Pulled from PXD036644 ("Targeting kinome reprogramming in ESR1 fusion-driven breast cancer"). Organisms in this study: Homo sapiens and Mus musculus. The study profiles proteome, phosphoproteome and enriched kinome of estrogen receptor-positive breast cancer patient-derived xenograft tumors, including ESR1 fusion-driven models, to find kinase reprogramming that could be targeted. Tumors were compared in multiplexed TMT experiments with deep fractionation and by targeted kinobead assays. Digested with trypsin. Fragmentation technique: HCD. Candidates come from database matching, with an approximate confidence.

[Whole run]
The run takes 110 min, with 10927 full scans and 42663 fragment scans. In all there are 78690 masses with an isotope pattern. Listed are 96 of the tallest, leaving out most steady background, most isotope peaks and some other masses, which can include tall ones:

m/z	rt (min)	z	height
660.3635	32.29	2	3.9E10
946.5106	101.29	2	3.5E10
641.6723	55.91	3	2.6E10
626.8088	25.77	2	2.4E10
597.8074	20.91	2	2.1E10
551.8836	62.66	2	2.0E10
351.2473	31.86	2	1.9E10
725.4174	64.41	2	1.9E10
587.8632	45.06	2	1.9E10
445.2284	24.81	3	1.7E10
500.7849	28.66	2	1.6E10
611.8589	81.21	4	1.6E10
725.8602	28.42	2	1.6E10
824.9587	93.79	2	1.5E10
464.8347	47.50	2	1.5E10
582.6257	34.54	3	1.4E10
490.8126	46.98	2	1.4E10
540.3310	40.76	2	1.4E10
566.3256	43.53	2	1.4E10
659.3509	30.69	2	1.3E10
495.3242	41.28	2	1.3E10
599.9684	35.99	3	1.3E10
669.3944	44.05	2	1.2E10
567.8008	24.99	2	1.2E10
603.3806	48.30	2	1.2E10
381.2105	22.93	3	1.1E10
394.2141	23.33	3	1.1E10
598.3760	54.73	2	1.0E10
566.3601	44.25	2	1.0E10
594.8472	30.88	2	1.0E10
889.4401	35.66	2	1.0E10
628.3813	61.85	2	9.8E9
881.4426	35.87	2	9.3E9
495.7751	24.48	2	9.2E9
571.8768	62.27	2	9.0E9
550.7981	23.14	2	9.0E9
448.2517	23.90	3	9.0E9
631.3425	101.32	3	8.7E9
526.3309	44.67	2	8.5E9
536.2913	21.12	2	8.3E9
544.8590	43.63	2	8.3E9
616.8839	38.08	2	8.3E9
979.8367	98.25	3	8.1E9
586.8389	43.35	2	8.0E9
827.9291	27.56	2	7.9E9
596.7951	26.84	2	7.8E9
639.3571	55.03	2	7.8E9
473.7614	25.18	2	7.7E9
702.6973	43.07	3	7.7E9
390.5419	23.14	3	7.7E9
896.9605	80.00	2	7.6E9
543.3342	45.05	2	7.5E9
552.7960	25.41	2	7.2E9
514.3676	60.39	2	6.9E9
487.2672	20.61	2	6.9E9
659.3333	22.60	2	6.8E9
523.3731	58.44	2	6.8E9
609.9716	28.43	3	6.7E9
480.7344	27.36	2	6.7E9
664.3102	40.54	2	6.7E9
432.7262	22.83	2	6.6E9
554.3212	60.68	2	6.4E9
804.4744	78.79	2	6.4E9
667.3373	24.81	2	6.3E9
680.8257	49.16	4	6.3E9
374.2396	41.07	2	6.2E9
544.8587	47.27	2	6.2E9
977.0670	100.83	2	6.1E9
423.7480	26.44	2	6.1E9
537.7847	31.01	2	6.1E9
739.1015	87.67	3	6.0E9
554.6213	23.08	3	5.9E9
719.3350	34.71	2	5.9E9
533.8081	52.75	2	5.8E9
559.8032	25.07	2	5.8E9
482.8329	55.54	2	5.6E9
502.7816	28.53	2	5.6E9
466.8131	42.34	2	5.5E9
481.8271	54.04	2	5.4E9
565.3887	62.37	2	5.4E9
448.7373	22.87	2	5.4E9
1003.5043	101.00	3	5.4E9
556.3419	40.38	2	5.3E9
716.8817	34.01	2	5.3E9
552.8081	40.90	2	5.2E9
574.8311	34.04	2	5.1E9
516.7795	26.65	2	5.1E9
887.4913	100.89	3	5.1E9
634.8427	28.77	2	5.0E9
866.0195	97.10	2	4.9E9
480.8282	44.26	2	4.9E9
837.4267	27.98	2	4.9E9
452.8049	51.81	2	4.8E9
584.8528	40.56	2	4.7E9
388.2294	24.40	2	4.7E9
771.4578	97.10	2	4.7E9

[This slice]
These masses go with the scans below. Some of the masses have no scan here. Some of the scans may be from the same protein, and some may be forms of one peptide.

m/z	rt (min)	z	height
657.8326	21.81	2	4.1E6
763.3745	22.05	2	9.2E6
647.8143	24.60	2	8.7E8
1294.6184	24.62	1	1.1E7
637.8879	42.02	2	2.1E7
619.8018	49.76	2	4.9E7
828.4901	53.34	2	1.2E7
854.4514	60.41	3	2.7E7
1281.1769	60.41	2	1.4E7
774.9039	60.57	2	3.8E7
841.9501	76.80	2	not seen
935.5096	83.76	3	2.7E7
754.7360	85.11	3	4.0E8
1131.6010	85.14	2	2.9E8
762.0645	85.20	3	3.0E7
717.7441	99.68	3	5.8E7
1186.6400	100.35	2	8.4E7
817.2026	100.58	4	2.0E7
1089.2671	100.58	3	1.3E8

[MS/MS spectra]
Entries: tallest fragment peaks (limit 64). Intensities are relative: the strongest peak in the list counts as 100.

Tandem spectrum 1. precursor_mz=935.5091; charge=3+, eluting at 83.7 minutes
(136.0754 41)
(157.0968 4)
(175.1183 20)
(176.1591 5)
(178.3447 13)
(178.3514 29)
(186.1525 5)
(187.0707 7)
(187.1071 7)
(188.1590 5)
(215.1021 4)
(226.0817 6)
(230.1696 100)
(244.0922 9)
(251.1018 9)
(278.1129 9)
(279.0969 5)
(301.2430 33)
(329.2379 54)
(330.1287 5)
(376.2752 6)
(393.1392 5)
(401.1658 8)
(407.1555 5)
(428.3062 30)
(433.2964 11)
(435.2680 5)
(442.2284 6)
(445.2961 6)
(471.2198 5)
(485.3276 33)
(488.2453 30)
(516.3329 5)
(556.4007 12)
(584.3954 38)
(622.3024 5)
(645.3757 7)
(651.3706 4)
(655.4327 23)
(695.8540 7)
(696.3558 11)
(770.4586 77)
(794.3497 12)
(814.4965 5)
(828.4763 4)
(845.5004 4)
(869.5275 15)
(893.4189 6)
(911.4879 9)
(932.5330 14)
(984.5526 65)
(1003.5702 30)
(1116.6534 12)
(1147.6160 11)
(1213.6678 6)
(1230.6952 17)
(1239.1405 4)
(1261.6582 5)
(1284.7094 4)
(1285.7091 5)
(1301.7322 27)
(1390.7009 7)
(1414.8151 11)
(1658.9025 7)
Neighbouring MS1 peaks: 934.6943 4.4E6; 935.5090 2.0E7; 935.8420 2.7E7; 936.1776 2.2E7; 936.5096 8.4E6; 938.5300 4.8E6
Top candidate: (tmt)-VVGVADVDYNELANIASK(tmt)PSER
Probability correct: 99%
Peak labels:
- 175.1183: y1 +R
- 488.2453: y4 +PSE
- 845.5004: y5 +K(tmt)
- 932.5330: y6 +S
- 1003.5702: y7 +A
- 1116.6534: y8 +I
- 1230.6952: y9 +N
- 1301.7322: y10 +A
- 651.3706: y10^2
- 1414.8151: y11 +L
- 329.2379: b1 +(tmt)-V
- 428.3062: b2 +V
- 485.3276: b3 +G
- 584.3954: b4 +V
- 655.4327: b5 +A
- 770.4586: b6 +D
- 869.5275: b7 +V
- 984.5526: b8 +D
- 1147.6160: b9 +Y
- 1261.6582: b10 +N
- 1390.7009: b11 +E
- 471.2198: y4-17
- 828.4763: y5-17
- 1213.6678: y9-17
- 1284.7094: y10-17
- 301.2430: a1
- 556.4007: a4
- 157.0968: internal-VG
- 187.0707: internal-AD
- 187.1071: internal-DV-28
- 215.1021: internal-DV
- 226.0817: internal-NE-18
- 244.0922: internal-NE
- 251.1018: internal-DY-28
- 278.1129: internal-YN
- 279.0969: internal-DY
- 330.1287: internal-DVD
- 393.1392: internal-DYN
- 401.1658: internal-ADVD
- 407.1555: internal-YNE
- 445.2961: internal-SK(tmt)
- 516.3329: internal-ASK(tmt)
- 136.0754: immonium Y
- 230.1696: whole tag
- 1285.7091: y10-17 13C

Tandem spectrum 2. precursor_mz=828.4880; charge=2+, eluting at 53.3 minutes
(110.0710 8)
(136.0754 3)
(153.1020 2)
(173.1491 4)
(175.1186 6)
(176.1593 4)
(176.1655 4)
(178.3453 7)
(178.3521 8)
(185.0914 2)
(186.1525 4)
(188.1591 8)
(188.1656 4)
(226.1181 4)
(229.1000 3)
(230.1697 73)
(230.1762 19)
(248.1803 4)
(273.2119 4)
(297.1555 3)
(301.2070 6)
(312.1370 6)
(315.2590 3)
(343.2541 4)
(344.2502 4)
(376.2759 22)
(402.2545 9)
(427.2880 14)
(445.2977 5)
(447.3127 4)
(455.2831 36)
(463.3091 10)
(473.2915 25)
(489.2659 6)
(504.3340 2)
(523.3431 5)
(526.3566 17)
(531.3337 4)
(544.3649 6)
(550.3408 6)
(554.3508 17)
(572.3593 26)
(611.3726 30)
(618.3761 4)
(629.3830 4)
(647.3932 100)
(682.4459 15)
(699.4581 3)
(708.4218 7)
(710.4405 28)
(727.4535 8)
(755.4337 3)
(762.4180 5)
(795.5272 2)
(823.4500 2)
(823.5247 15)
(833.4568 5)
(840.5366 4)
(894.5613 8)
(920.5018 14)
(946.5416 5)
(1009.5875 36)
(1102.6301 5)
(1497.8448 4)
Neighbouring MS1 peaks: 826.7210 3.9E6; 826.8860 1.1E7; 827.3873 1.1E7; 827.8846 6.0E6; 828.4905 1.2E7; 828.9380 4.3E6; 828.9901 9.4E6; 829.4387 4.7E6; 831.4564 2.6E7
Top candidate: (tmt)-PQVGVIADPSSK(tmt)
Probability correct: 99%
Peak labels:
- 376.2759: y1 +K(tmt)
- 463.3091: y2 +S
- 550.3408: y3 +S
- 647.3932: y4 +P
- 762.4180: y5 +D
- 833.4568: y6 +A
- 946.5416: y7 +I
- 1102.6301: y9 +GV
- 455.2831: b2 +(tmt)-PQ
- 554.3508: b3 +V
- 611.3726: b4 +G
- 710.4405: b5 +V
- 823.5247: b6 +I
- 894.5613: b7 +A
- 1009.5875: b8 +D
- 445.2977: y2-18
- 629.3830: y4-18
- 427.2880: a2
- 526.3566: a3
- 682.4459: a5
- 795.5272: a6
- 185.0914: internal-PS
- 230.1697: whole tag

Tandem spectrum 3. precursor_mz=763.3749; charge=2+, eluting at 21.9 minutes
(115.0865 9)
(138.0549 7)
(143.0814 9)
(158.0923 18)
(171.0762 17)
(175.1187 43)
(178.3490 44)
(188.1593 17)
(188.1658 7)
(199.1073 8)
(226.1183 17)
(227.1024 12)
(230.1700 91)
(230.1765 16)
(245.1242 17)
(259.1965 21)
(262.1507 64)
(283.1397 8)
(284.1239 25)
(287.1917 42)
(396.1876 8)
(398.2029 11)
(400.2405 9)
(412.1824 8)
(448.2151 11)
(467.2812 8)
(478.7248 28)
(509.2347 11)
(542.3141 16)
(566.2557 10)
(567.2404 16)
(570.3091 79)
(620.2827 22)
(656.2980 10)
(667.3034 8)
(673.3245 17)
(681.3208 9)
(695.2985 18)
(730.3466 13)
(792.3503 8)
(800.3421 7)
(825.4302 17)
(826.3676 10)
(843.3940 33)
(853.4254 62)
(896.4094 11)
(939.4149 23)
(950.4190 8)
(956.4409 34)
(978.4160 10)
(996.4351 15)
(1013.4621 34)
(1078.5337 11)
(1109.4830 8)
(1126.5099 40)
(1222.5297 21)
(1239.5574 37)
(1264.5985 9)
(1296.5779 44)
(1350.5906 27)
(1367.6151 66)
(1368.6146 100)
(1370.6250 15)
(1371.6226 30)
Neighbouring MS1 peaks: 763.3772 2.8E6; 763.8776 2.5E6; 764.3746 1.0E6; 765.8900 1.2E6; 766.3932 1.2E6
Top candidate: (tmt)-GP(ox)P(ox)GP(ox)P(ox)GPQGESR
Probability correct: 90%
Peak labels:
- 175.1187: y1 +R
- 262.1507: y2 +S
- 448.2151: y4 +GE
- 673.3245: y6 +PQ
- 730.3466: y7 +G
- 843.3940: y8 +P(ox)
- 956.4409: y9 +P(ox)
- 478.7248: y9^2
- 1013.4621: y10 +G
- 1126.5099: y11 +P(ox)
- 1239.5574: y12 +P(ox)
- 620.2827: y12^2
- 287.1917: b1 +(tmt)-G
- 400.2405: b2 +P(ox)
- 570.3091: b4 +P(ox)G
- 853.4254: b7 +P(ox)P(ox)G
- 1078.5337: b9 +PQ
- 1264.5985: b11 +GE
- 158.0923: y1-17
- 245.1242: y2-17
- 656.2980: y6-17
- 826.3676: y8-17
- 939.4149: y9-17
- 996.4351: y10-17
- 1109.4830: y11-17
- 1222.5297: y12-17
- 259.1965: a1
- 542.3141: a4
- 825.4302: a7
- 143.0814: internal-P(ox)G-28
- 171.0762: internal-P(ox)G
- 199.1073: internal-P(ox)P(ox)-28
- 226.1183: internal-PQ
- 227.1024: internal-P(ox)P(ox)
- 283.1397: internal-GPQ
- 284.1239: internal-P(ox)P(ox)G
- 396.1876: internal-P(ox)GPQ
- 412.1824: internal-PQGE
- 509.2347: internal-P(ox)P(ox)GPQ
- 566.2557: internal-P(ox)P(ox)GPQG
- 567.2404: internal-P(ox)P(ox)GP(ox)P(ox)G
- 230.1700: whole tag

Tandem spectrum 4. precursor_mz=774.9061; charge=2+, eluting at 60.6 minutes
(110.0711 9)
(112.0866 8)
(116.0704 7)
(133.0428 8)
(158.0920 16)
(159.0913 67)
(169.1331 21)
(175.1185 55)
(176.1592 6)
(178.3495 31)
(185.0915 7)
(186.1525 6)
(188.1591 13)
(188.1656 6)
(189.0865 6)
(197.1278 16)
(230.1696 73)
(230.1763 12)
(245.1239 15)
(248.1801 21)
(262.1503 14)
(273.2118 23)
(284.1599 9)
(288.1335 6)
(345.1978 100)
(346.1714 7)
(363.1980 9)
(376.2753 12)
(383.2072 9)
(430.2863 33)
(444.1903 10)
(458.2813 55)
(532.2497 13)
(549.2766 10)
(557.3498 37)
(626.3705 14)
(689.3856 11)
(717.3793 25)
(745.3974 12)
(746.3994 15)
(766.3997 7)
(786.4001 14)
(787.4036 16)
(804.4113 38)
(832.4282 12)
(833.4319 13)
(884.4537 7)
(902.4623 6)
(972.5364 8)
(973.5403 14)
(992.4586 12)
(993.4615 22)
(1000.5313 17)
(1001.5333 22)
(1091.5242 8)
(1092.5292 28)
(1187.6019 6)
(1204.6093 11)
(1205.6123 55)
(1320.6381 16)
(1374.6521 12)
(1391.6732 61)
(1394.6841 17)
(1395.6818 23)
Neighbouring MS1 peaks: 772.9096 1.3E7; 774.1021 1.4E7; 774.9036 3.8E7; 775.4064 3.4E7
Top candidate: (tmt)-DIVC(cam)SPVWTSR
Probability correct: 99%
Peak labels:
- 175.1185: y1 +R
- 262.1503: y2 +S
- 363.1980: y3 +T
- 549.2766: y4 +W
- 745.3974: y6 +PV
- 832.4282: y7 +S
- 992.4586: y8 +C(cam)
- 1091.5242: y9 +V
- 1204.6093: y10 +I
- 345.1978: b1 +(tmt)-D
- 458.2813: b2 +I
- 557.3498: b3 +V
- 717.3793: b4 +C(cam)
- 804.4113: b5 +S
- 1000.5313: b7 +PV
- 158.0920: y1-17
- 245.1239: y2-17
- 346.1714: y3-17
- 532.2497: y4-17
- 786.4001: b5-18
- 430.2863: a2
- 689.3856: a4
- 972.5364: a7
- 169.1331: internal-PV-28
- 185.0915: internal-SP
- 189.0865: internal-TS
- 197.1278: internal-PV
- 284.1599: internal-SPV
- 288.1335: internal-WT
- 383.2072: internal-PVW
- 444.1903: internal-VC(cam)SP
- 112.0866: immonium R-17
- 133.0428: immonium C(cam)
- 159.0913: immonium W
- 230.1696: whole tag
- 833.4319: y7 13C
- 1001.5333: b7 13C

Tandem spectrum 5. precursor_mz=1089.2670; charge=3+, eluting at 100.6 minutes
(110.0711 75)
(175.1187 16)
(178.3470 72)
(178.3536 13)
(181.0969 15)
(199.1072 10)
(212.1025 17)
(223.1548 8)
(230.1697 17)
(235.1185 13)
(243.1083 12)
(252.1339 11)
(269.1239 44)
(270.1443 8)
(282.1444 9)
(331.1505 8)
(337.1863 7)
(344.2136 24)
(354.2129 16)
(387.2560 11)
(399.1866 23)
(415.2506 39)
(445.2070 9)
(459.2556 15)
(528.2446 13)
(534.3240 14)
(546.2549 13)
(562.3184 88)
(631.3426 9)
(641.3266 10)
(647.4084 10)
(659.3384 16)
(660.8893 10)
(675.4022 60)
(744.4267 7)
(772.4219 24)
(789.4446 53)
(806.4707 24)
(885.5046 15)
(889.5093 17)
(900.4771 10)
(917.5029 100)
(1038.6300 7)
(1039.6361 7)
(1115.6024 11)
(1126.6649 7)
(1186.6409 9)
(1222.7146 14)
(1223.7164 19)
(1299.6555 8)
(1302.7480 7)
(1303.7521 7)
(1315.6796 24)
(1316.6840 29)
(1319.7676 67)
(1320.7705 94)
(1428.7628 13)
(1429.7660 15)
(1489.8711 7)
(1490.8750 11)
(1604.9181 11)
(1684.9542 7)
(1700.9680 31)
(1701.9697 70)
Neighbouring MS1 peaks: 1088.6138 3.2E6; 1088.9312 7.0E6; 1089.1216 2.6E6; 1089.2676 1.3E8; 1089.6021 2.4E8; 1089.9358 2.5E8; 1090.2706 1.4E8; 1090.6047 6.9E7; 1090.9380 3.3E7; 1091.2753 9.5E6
Top candidate: (tmt)-NAFINQPTAELHPNGLPPSYTIILLFR
Probability correct: 99%
Peak labels:
- 175.1187: y1 +R
- 1038.6300: y8
- 1222.7146: y10 +PS
- 1319.7676: y11 +P
- 1489.8711: y13 +GL
- 1700.9680: y15 +PN
- 344.2136: b1 +(tmt)-N
- 415.2506: b2 +A
- 562.3184: b3 +F
- 675.4022: b4 +I
- 789.4446: b5 +N
- 917.5029: b6 +Q
- 1115.6024: b8 +PT
- 1186.6409: b9 +A
- 1315.6796: b10 +E
- 1428.7628: b11 +L
- 1302.7480: y11-17
- 772.4219: b5-17
- 900.4771: b6-17
- 387.2560: a2
- 534.3240: a3
- 647.4084: a4
- 889.5093: a6
- 181.0969: internal-PT-18
- 199.1072: internal-PT
- 212.1025: internal-PN
- 235.1185: internal-HP
- 243.1083: internal-NQ
- 252.1339: internal-PTA-18
- 269.1239: internal-PNG
- 270.1443: internal-PTA
- 282.1444: internal-PPS
- 399.1866: internal-PTAE
- 445.2070: internal-PPSY
- 546.2549: internal-PPSYT
- 659.3384: internal-PPSYTI
- 110.0711: immonium H
- 230.1697: whole tag
- 1039.6361: y8 13C
- 1223.7164: y10 13C
- 1303.7521: y11-17 13C
- 1316.6840: b10 13C
- 1320.7705: y11 13C
- 1429.7660: b11 13C
- 1490.8750: y13 13C

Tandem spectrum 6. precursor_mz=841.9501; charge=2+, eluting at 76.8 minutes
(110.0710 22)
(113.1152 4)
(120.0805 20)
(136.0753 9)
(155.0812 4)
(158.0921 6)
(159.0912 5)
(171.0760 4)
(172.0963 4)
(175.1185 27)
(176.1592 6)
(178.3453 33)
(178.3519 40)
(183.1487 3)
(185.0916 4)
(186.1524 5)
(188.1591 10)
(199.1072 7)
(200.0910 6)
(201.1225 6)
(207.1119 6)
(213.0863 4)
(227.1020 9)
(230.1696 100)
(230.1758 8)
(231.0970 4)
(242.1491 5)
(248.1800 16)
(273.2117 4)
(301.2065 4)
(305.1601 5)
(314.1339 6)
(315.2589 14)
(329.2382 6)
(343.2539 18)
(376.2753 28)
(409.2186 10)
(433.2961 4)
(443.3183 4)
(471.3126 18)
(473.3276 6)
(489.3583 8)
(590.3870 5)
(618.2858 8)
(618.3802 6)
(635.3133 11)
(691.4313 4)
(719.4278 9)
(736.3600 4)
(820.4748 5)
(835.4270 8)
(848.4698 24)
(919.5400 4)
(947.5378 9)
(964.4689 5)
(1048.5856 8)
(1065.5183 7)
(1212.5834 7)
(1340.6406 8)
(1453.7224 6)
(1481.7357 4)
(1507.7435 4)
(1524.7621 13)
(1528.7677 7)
Top candidate: (tmt)-LQFTEVTPESFR
Probability correct: 99%
Peak labels:
- 175.1185: y1 +R
- 409.2186: y3 +SF
- 635.3133: y5 +PE
- 736.3600: y6 +T
- 835.4270: y7 +V
- 964.4689: y8 +E
- 1065.5183: y9 +T
- 1212.5834: y10 +F
- 1340.6406: y11 +Q
- 343.2539: b1 +(tmt)-L
- 471.3126: b2 +Q
- 618.3802: b3 +F
- 719.4278: b4 +T
- 848.4698: b5 +E
- 947.5378: b6 +V
- 1048.5856: b7 +T
- 158.0921: y1-17
- 305.1601: y2-17
- 618.2858: y5-17
- 315.2589: a1
- 443.3183: a2
- 590.3870: a3
- 691.4313: a4
- 820.4748: a5
- 919.5400: a6
- 314.1339: internal-PES
- 120.0805: immonium F
- 230.1696: whole tag

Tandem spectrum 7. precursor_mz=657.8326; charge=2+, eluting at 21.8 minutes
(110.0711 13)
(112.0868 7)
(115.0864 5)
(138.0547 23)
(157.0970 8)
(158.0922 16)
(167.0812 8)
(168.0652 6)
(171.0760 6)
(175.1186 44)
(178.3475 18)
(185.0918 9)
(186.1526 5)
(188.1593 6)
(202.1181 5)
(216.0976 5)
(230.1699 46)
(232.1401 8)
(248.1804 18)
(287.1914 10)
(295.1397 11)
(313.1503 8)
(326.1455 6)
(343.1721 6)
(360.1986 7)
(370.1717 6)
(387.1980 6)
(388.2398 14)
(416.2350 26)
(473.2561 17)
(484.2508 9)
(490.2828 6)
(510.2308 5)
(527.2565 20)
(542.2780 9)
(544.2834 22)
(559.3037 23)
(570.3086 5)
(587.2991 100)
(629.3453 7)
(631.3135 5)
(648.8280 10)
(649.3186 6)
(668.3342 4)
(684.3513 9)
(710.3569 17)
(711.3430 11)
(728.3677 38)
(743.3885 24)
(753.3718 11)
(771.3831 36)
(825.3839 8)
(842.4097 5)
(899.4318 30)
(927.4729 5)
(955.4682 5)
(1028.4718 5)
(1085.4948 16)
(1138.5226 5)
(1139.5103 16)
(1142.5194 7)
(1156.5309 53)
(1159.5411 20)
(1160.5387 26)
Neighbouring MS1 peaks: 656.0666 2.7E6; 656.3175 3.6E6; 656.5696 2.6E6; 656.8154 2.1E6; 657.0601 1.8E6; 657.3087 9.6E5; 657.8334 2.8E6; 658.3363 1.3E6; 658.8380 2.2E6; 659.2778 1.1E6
Top candidate: (tmt)-GEGNPSPSQGR
Probability correct: 99%
Peak labels:
- 175.1186: y1 +R
- 232.1401: y2 +G
- 360.1986: y3 +Q
- 544.2834: y5 +PS
- 631.3135: y6 +S
- 728.3677: y7 +P
- 842.4097: y8 +N
- 899.4318: y9 +G
- 1028.4718: y10 +E
- 287.1914: b1 +(tmt)-G
- 416.2350: b2 +E
- 473.2561: b3 +G
- 587.2991: b4 +N
- 684.3513: b5 +P
- 771.3831: b6 +S
- 955.4682: b8 +PS
- 158.0922: y1-17
- 343.1721: y3-17
- 527.2565: y5-17
- 710.3569: y7-18
- 711.3430: y7-17
- 825.3839: y8-17
- 753.3718: b6-18
- 388.2398: a2
- 559.3037: a4
- 743.3885: a6
- 927.4729: a8
- 648.8280: precursor-18^2
- 649.3186: precursor-17^2
- 157.0970: internal-PS-28
- 167.0812: internal-PS-18
- 185.0918: internal-PS
- 216.0976: internal-SQ
- 295.1397: internal-PSQ-18
- 313.1503: internal-PSQ
- 370.1717: internal-PSQG
- 112.0868: immonium R-17
- 230.1699: whole tag

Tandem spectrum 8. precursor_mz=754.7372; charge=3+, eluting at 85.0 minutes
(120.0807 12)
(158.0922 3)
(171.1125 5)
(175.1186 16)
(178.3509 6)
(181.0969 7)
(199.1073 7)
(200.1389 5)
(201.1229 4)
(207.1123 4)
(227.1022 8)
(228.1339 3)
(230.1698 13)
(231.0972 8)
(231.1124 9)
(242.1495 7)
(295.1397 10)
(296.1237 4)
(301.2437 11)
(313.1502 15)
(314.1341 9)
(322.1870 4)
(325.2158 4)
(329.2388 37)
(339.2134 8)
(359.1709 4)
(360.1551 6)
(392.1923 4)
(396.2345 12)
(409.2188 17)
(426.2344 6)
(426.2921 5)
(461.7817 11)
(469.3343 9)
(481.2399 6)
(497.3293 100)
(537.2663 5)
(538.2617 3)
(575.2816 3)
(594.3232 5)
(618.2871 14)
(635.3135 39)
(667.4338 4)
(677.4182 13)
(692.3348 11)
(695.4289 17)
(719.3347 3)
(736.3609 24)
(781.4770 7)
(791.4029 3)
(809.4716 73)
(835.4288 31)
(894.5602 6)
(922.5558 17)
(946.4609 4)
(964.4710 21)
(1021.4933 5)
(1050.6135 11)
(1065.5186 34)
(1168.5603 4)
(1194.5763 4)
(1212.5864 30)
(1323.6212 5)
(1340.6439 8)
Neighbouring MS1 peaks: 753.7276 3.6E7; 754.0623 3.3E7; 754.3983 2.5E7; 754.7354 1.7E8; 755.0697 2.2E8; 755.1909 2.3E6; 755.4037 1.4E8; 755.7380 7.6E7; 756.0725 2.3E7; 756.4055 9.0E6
Relative to scan 6, this peptide measures about 579.30 Da heavier. Recurring here: scan 6's y3, y5, y6, y7, y8, y9, y10 and y11. Moved by the same mass: scan 6's b1 to 922.5558 (b7 here), b2 to 1050.6135 (b8 here).
Top candidate: (tmt)-VPAPTNLQFTEVTPESFR
Probability correct: 99%
Peak labels:
- 175.1186: y1 +R
- 322.1870: y2 +F
- 409.2188: y3 +S
- 538.2617: y4 +E
- 635.3135: y5 +P
- 736.3609: y6 +T
- 835.4288: y7 +V
- 964.4710: y8 +E
- 1065.5186: y9 +T
- 1212.5864: y10 +F
- 1340.6439: y11 +Q
- 329.2388: b1 +(tmt)-V
- 426.2921: b2 +P
- 497.3293: b3 +A
- 695.4289: b5 +PT
- 809.4716: b6 +N
- 922.5558: b7 +L
- 1050.6135: b8 +Q
- 158.0922: y1-17
- 392.1923: y3-17
- 618.2871: y5-17
- 719.3347: y6-17
- 946.4609: y8-18
- 1194.5763: y10-18
- 1323.6212: y11-17
- 677.4182: b5-18
- 301.2437: a1
- 469.3343: a3
- 667.4338: a5
- 781.4770: a6
- 894.5602: a7
- 171.1125: internal-PT-28
- 181.0969: internal-PT-18
- 199.1073: internal-PT
- 200.1389: internal-NL-28
- 201.1229: internal-VT
- 227.1022: internal-PE
- 228.1339: internal-NL
- 231.0972: internal-TE
- 242.1495: internal-LQ
- 295.1397: internal-PTN-18
- 296.1237: internal-PES-18
- 313.1502: internal-PTN
- 314.1341: internal-PES
- 426.2344: internal-PTNL
- 481.2399: internal-PAPTN
- 594.3232: internal-PAPTNL
- 120.0807: immonium F
- 230.1698: whole tag

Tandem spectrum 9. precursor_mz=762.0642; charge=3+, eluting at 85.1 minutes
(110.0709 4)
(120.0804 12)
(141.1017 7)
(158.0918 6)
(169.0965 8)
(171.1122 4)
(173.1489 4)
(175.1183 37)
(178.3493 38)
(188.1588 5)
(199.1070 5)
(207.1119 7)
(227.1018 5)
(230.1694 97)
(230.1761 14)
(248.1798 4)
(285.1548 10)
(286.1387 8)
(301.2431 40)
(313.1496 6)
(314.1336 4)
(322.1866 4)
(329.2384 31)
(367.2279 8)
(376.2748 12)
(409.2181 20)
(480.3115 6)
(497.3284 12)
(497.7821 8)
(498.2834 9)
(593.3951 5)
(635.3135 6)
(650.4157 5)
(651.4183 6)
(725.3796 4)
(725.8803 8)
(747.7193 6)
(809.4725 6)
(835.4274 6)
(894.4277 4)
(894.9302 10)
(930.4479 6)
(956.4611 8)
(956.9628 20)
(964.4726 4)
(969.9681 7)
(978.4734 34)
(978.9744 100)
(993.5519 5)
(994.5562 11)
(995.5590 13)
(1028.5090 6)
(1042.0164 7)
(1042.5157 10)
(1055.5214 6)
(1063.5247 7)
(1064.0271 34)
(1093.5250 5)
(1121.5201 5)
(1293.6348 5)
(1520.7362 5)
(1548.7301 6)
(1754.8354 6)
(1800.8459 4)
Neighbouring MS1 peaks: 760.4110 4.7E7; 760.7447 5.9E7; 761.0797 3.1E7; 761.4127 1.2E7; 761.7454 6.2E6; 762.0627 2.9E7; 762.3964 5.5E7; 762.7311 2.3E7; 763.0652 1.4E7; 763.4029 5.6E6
Top candidate: (tmt)-VPAPTNLQFTEVTPESFR + a sodium ion in place of a proton (+21.982 Da) (site open)
Probability correct: 40%
Peak labels:
- 175.1183: y1 +R
- 322.1866: y2 +F
- 409.2181: y3 +S
- 635.3135: y5 +PE
- 835.4274: y7 +VT
- 894.4277: y15^2
- 978.4734: y17^2 +PA
- 329.2384: b1 +(tmt)-V
- 497.3284: b3 +PA
- 809.4725: b6 +PTN
- 158.0918: y1-17
- 969.9681: y17-17^2
- 301.2431: a1
- 313.1496: internal-PTN
- 314.1336: internal-PES
- 120.0804: immonium F
- 230.1694: whole tag

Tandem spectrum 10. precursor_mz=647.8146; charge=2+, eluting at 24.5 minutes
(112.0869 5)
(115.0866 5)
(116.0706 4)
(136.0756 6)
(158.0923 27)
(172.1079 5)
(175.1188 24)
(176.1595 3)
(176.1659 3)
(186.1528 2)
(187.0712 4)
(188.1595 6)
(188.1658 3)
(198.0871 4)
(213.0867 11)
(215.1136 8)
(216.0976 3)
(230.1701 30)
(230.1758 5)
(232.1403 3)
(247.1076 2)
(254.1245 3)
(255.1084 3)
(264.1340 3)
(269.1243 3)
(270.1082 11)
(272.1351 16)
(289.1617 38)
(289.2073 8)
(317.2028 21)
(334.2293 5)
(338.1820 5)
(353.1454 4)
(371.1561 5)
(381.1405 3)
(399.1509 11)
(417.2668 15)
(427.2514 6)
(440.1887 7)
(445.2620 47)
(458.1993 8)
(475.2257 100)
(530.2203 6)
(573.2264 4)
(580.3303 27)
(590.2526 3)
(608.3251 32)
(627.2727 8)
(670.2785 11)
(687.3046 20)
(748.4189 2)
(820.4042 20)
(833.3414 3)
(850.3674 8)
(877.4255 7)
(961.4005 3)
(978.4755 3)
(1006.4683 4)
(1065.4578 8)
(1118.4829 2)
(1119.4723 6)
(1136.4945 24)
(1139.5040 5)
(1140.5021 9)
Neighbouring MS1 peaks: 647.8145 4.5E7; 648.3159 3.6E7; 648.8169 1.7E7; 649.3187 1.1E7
Top candidate: (tmt)-SQYPDGEGGR
Probability correct: 99%
Peak labels:
- 175.1188: y1 +R
- 232.1403: y2 +G
- 289.1617: y3 +G
- 475.2257: y5 +GE
- 590.2526: y6 +D
- 687.3046: y7 +P
- 850.3674: y8 +Y
- 317.2028: b1 +(tmt)-S
- 445.2620: b2 +Q
- 608.3251: b3 +Y
- 820.4042: b5 +PD
- 877.4255: b6 +G
- 1006.4683: b7 +E
- 158.0923: y1-17
- 215.1136: y2-17
- 272.1351: y3-17
- 458.1993: y5-17
- 573.2264: y6-17
- 670.2785: y7-17
- 833.3414: y8-17
- 961.4005: y9-17
- 427.2514: b2-18
- 289.2073: a1
- 417.2668: a2
- 580.3303: a3
- 978.4755: a7
- 187.0712: internal-GE
- 213.0867: internal-PD
- 270.1082: internal-PDG
- 399.1509: internal-PDGE
- 112.0869: immonium R-17
- 136.0756: immonium Y
- 230.1701: whole tag

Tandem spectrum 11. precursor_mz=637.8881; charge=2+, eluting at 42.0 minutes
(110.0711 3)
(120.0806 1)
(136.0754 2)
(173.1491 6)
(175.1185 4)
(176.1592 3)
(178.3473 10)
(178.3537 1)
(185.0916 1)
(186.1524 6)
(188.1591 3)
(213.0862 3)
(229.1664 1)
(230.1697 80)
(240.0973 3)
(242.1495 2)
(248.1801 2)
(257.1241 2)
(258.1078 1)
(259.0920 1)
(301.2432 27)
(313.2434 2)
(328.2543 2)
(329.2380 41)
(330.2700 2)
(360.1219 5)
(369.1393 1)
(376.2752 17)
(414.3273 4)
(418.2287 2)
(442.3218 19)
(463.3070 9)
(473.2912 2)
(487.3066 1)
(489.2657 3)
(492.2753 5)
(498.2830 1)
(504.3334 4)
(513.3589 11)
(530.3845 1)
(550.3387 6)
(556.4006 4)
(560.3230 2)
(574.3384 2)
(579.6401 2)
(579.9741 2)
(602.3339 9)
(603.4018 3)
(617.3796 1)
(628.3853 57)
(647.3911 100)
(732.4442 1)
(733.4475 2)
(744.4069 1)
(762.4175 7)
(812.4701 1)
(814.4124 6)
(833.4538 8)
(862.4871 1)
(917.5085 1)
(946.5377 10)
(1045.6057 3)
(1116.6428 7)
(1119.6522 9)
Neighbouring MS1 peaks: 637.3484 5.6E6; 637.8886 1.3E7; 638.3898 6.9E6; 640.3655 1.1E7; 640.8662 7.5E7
Against scan 2, the neutral mass is about 381.20 Da lighter. The peaks in common include that scan's y1, y2, y3, y4, y5, y6 and y7. Moved by the same mass: scan 2's b5 to 329.2380 (b1 here), b6 to 442.3218 (b2 here), b7 to 513.3589 (b3 here), b8 to 628.3853 (b4 here).
Top candidate: (tmt)-VIADPSSK(tmt)
Probability correct: 99%
Peak labels:
- 376.2752: y1 +K(tmt)
- 463.3070: y2 +S
- 550.3387: y3 +S
- 647.3911: y4 +P
- 762.4175: y5 +D
- 833.4538: y6 +A
- 946.5377: y7 +I
- 329.2380: b1 +(tmt)-V
- 442.3218: b2 +I
- 513.3589: b3 +A
- 628.3853: b4 +D
- 812.4701: b6 +PS
- 744.4069: y5-18
- 301.2432: a1
- 414.3273: a2
- 185.0916: internal-PS
- 213.0862: internal-DP
- 230.1697: whole tag

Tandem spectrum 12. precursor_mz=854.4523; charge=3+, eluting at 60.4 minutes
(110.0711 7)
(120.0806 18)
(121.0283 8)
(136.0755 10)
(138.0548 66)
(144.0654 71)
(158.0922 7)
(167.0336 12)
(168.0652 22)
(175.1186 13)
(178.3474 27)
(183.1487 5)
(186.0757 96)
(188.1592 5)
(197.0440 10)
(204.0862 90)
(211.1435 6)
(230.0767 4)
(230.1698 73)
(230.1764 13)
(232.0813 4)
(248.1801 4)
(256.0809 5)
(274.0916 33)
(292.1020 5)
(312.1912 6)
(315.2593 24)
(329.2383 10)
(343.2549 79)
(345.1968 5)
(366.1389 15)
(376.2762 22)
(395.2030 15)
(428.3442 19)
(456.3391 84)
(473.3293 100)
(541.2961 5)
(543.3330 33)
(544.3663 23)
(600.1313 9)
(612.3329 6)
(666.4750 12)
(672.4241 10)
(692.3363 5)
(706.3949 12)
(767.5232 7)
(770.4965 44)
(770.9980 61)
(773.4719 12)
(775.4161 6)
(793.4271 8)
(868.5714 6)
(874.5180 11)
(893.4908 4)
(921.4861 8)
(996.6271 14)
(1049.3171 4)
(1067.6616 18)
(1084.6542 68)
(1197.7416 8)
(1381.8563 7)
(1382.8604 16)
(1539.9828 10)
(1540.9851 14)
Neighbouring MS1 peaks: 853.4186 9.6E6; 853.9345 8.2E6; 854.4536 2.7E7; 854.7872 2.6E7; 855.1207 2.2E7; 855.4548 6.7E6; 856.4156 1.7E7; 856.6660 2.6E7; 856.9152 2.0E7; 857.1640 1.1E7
Top candidate: (tmt)-LIPLTTQAPK(tmt) plus O-linked sugar of composition HexNAc2Hex2NeuAc1 (+1021.360 Da), site not determined
Probability correct: 90%
Peak labels:
- 376.2762: y1 +K(tmt)
- 473.3293: y2 +P
- 544.3663: y3 +A
- 672.4241: y4 +Q
- 773.4719: y5 +T
- 874.5180: y6 +T
- 1084.6542: y8 +PL
- 1197.7416: y9 +I
- 343.2549: b1 +(tmt)-L
- 456.3391: b2 +I
- 666.4750: b4 +PL
- 767.5232: b5 +T
- 868.5714: b6 +T
- 996.6271: b7 +Q
- 1067.6616: b8 +A
- 315.2593: a1
- 428.3442: a2
- 138.0548: ox HexNAc fragment
- 144.0654: ox HexNAc fragment
- 168.0652: ox HexNAc-2H2O
- 186.0757: ox HexNAc-H2O
- 204.0862: ox HexNAc
- 274.0916: ox NeuAc-H2O
- 292.1020: ox NeuAc
- 366.1389: ox HexHexNAc
- 770.4965: Y0^2
- 1539.9828: Y0
- 183.1487: internal-IP-28
- 211.1435: internal-IP
- 312.1912: internal-PLT
- 541.2961: internal-PLTTQ
- 612.3329: internal-PLTTQA
- 230.1698: whole tag
- 770.9980: Y0^2 13C
- 1540.9851: Y0 13C

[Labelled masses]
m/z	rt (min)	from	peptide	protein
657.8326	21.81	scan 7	(tmt)-GEGNPSPSQGR	Col12a1
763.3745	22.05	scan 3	(tmt)-GP(ox)P(ox)GP(ox)P(ox)GPQGESR	Col12a1
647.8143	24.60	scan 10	(tmt)-SQYPDGEGGR	Col12a1
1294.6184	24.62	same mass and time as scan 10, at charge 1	(tmt)-SQYPDGEGGR	Col12a1
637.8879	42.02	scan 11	(tmt)-VIADPSSK(tmt)	Col12a1
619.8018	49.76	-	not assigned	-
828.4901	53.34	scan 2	(tmt)-PQVGVIADPSSK(tmt)	Col12a1
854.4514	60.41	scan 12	(tmt)-LIPLTTQAPK(tmt) plus O-linked sugar of composition HexNAc2Hex2NeuAc1 (+1021.360 Da), site not determined	Col12a1
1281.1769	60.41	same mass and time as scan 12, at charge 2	(tmt)-LIPLTTQAPK(tmt), carrying O-linked sugar of composition HexNAc2Hex2NeuAc1 (+1021.360 Da) at an undetermined site	Col12a1
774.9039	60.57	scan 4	(tmt)-DIVC(cam)SPVWTSR	Col12a1
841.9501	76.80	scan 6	(tmt)-LQFTEVTPESFR	Col12a1
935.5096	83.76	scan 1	(tmt)-VVGVADVDYNELANIASK(tmt)PSER	Col12a1
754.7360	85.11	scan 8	(tmt)-VPAPTNLQFTEVTPESFR	Col12a1
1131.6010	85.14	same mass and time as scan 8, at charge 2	(tmt)-VPAPTNLQFTEVTPESFR	Col12a1
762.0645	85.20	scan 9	(tmt)-VPAPTNLQFTEVTPESFR, carrying a sodium ion in place of a proton (+21.982 Da) at an undetermined site (only a guess)	Col12a1, if the peptide is right
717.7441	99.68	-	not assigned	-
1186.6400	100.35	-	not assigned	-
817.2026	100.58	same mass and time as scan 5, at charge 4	(tmt)-NAFINQPTAELHPNGLPPSYTIILLFR	Col12a1
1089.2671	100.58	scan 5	(tmt)-NAFINQPTAELHPNGLPPSYTIILLFR	Col12a1

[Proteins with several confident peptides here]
- Scans 1, 2, 3, 4, 5, 6, 7, 8, 10, 11 and 12: 11 peptides of Collagen alpha-1(XII) chain (Col12a1, Q60847, Mus musculus). These scans cover residues 1655-1672, 1746-1755, 1827-1836, 2013-2023, 2459-2480, 2560-2586, 2608-2619, 2709-2719 and 3000-3012 of its 3120 residues. Scan 9 may belong here too.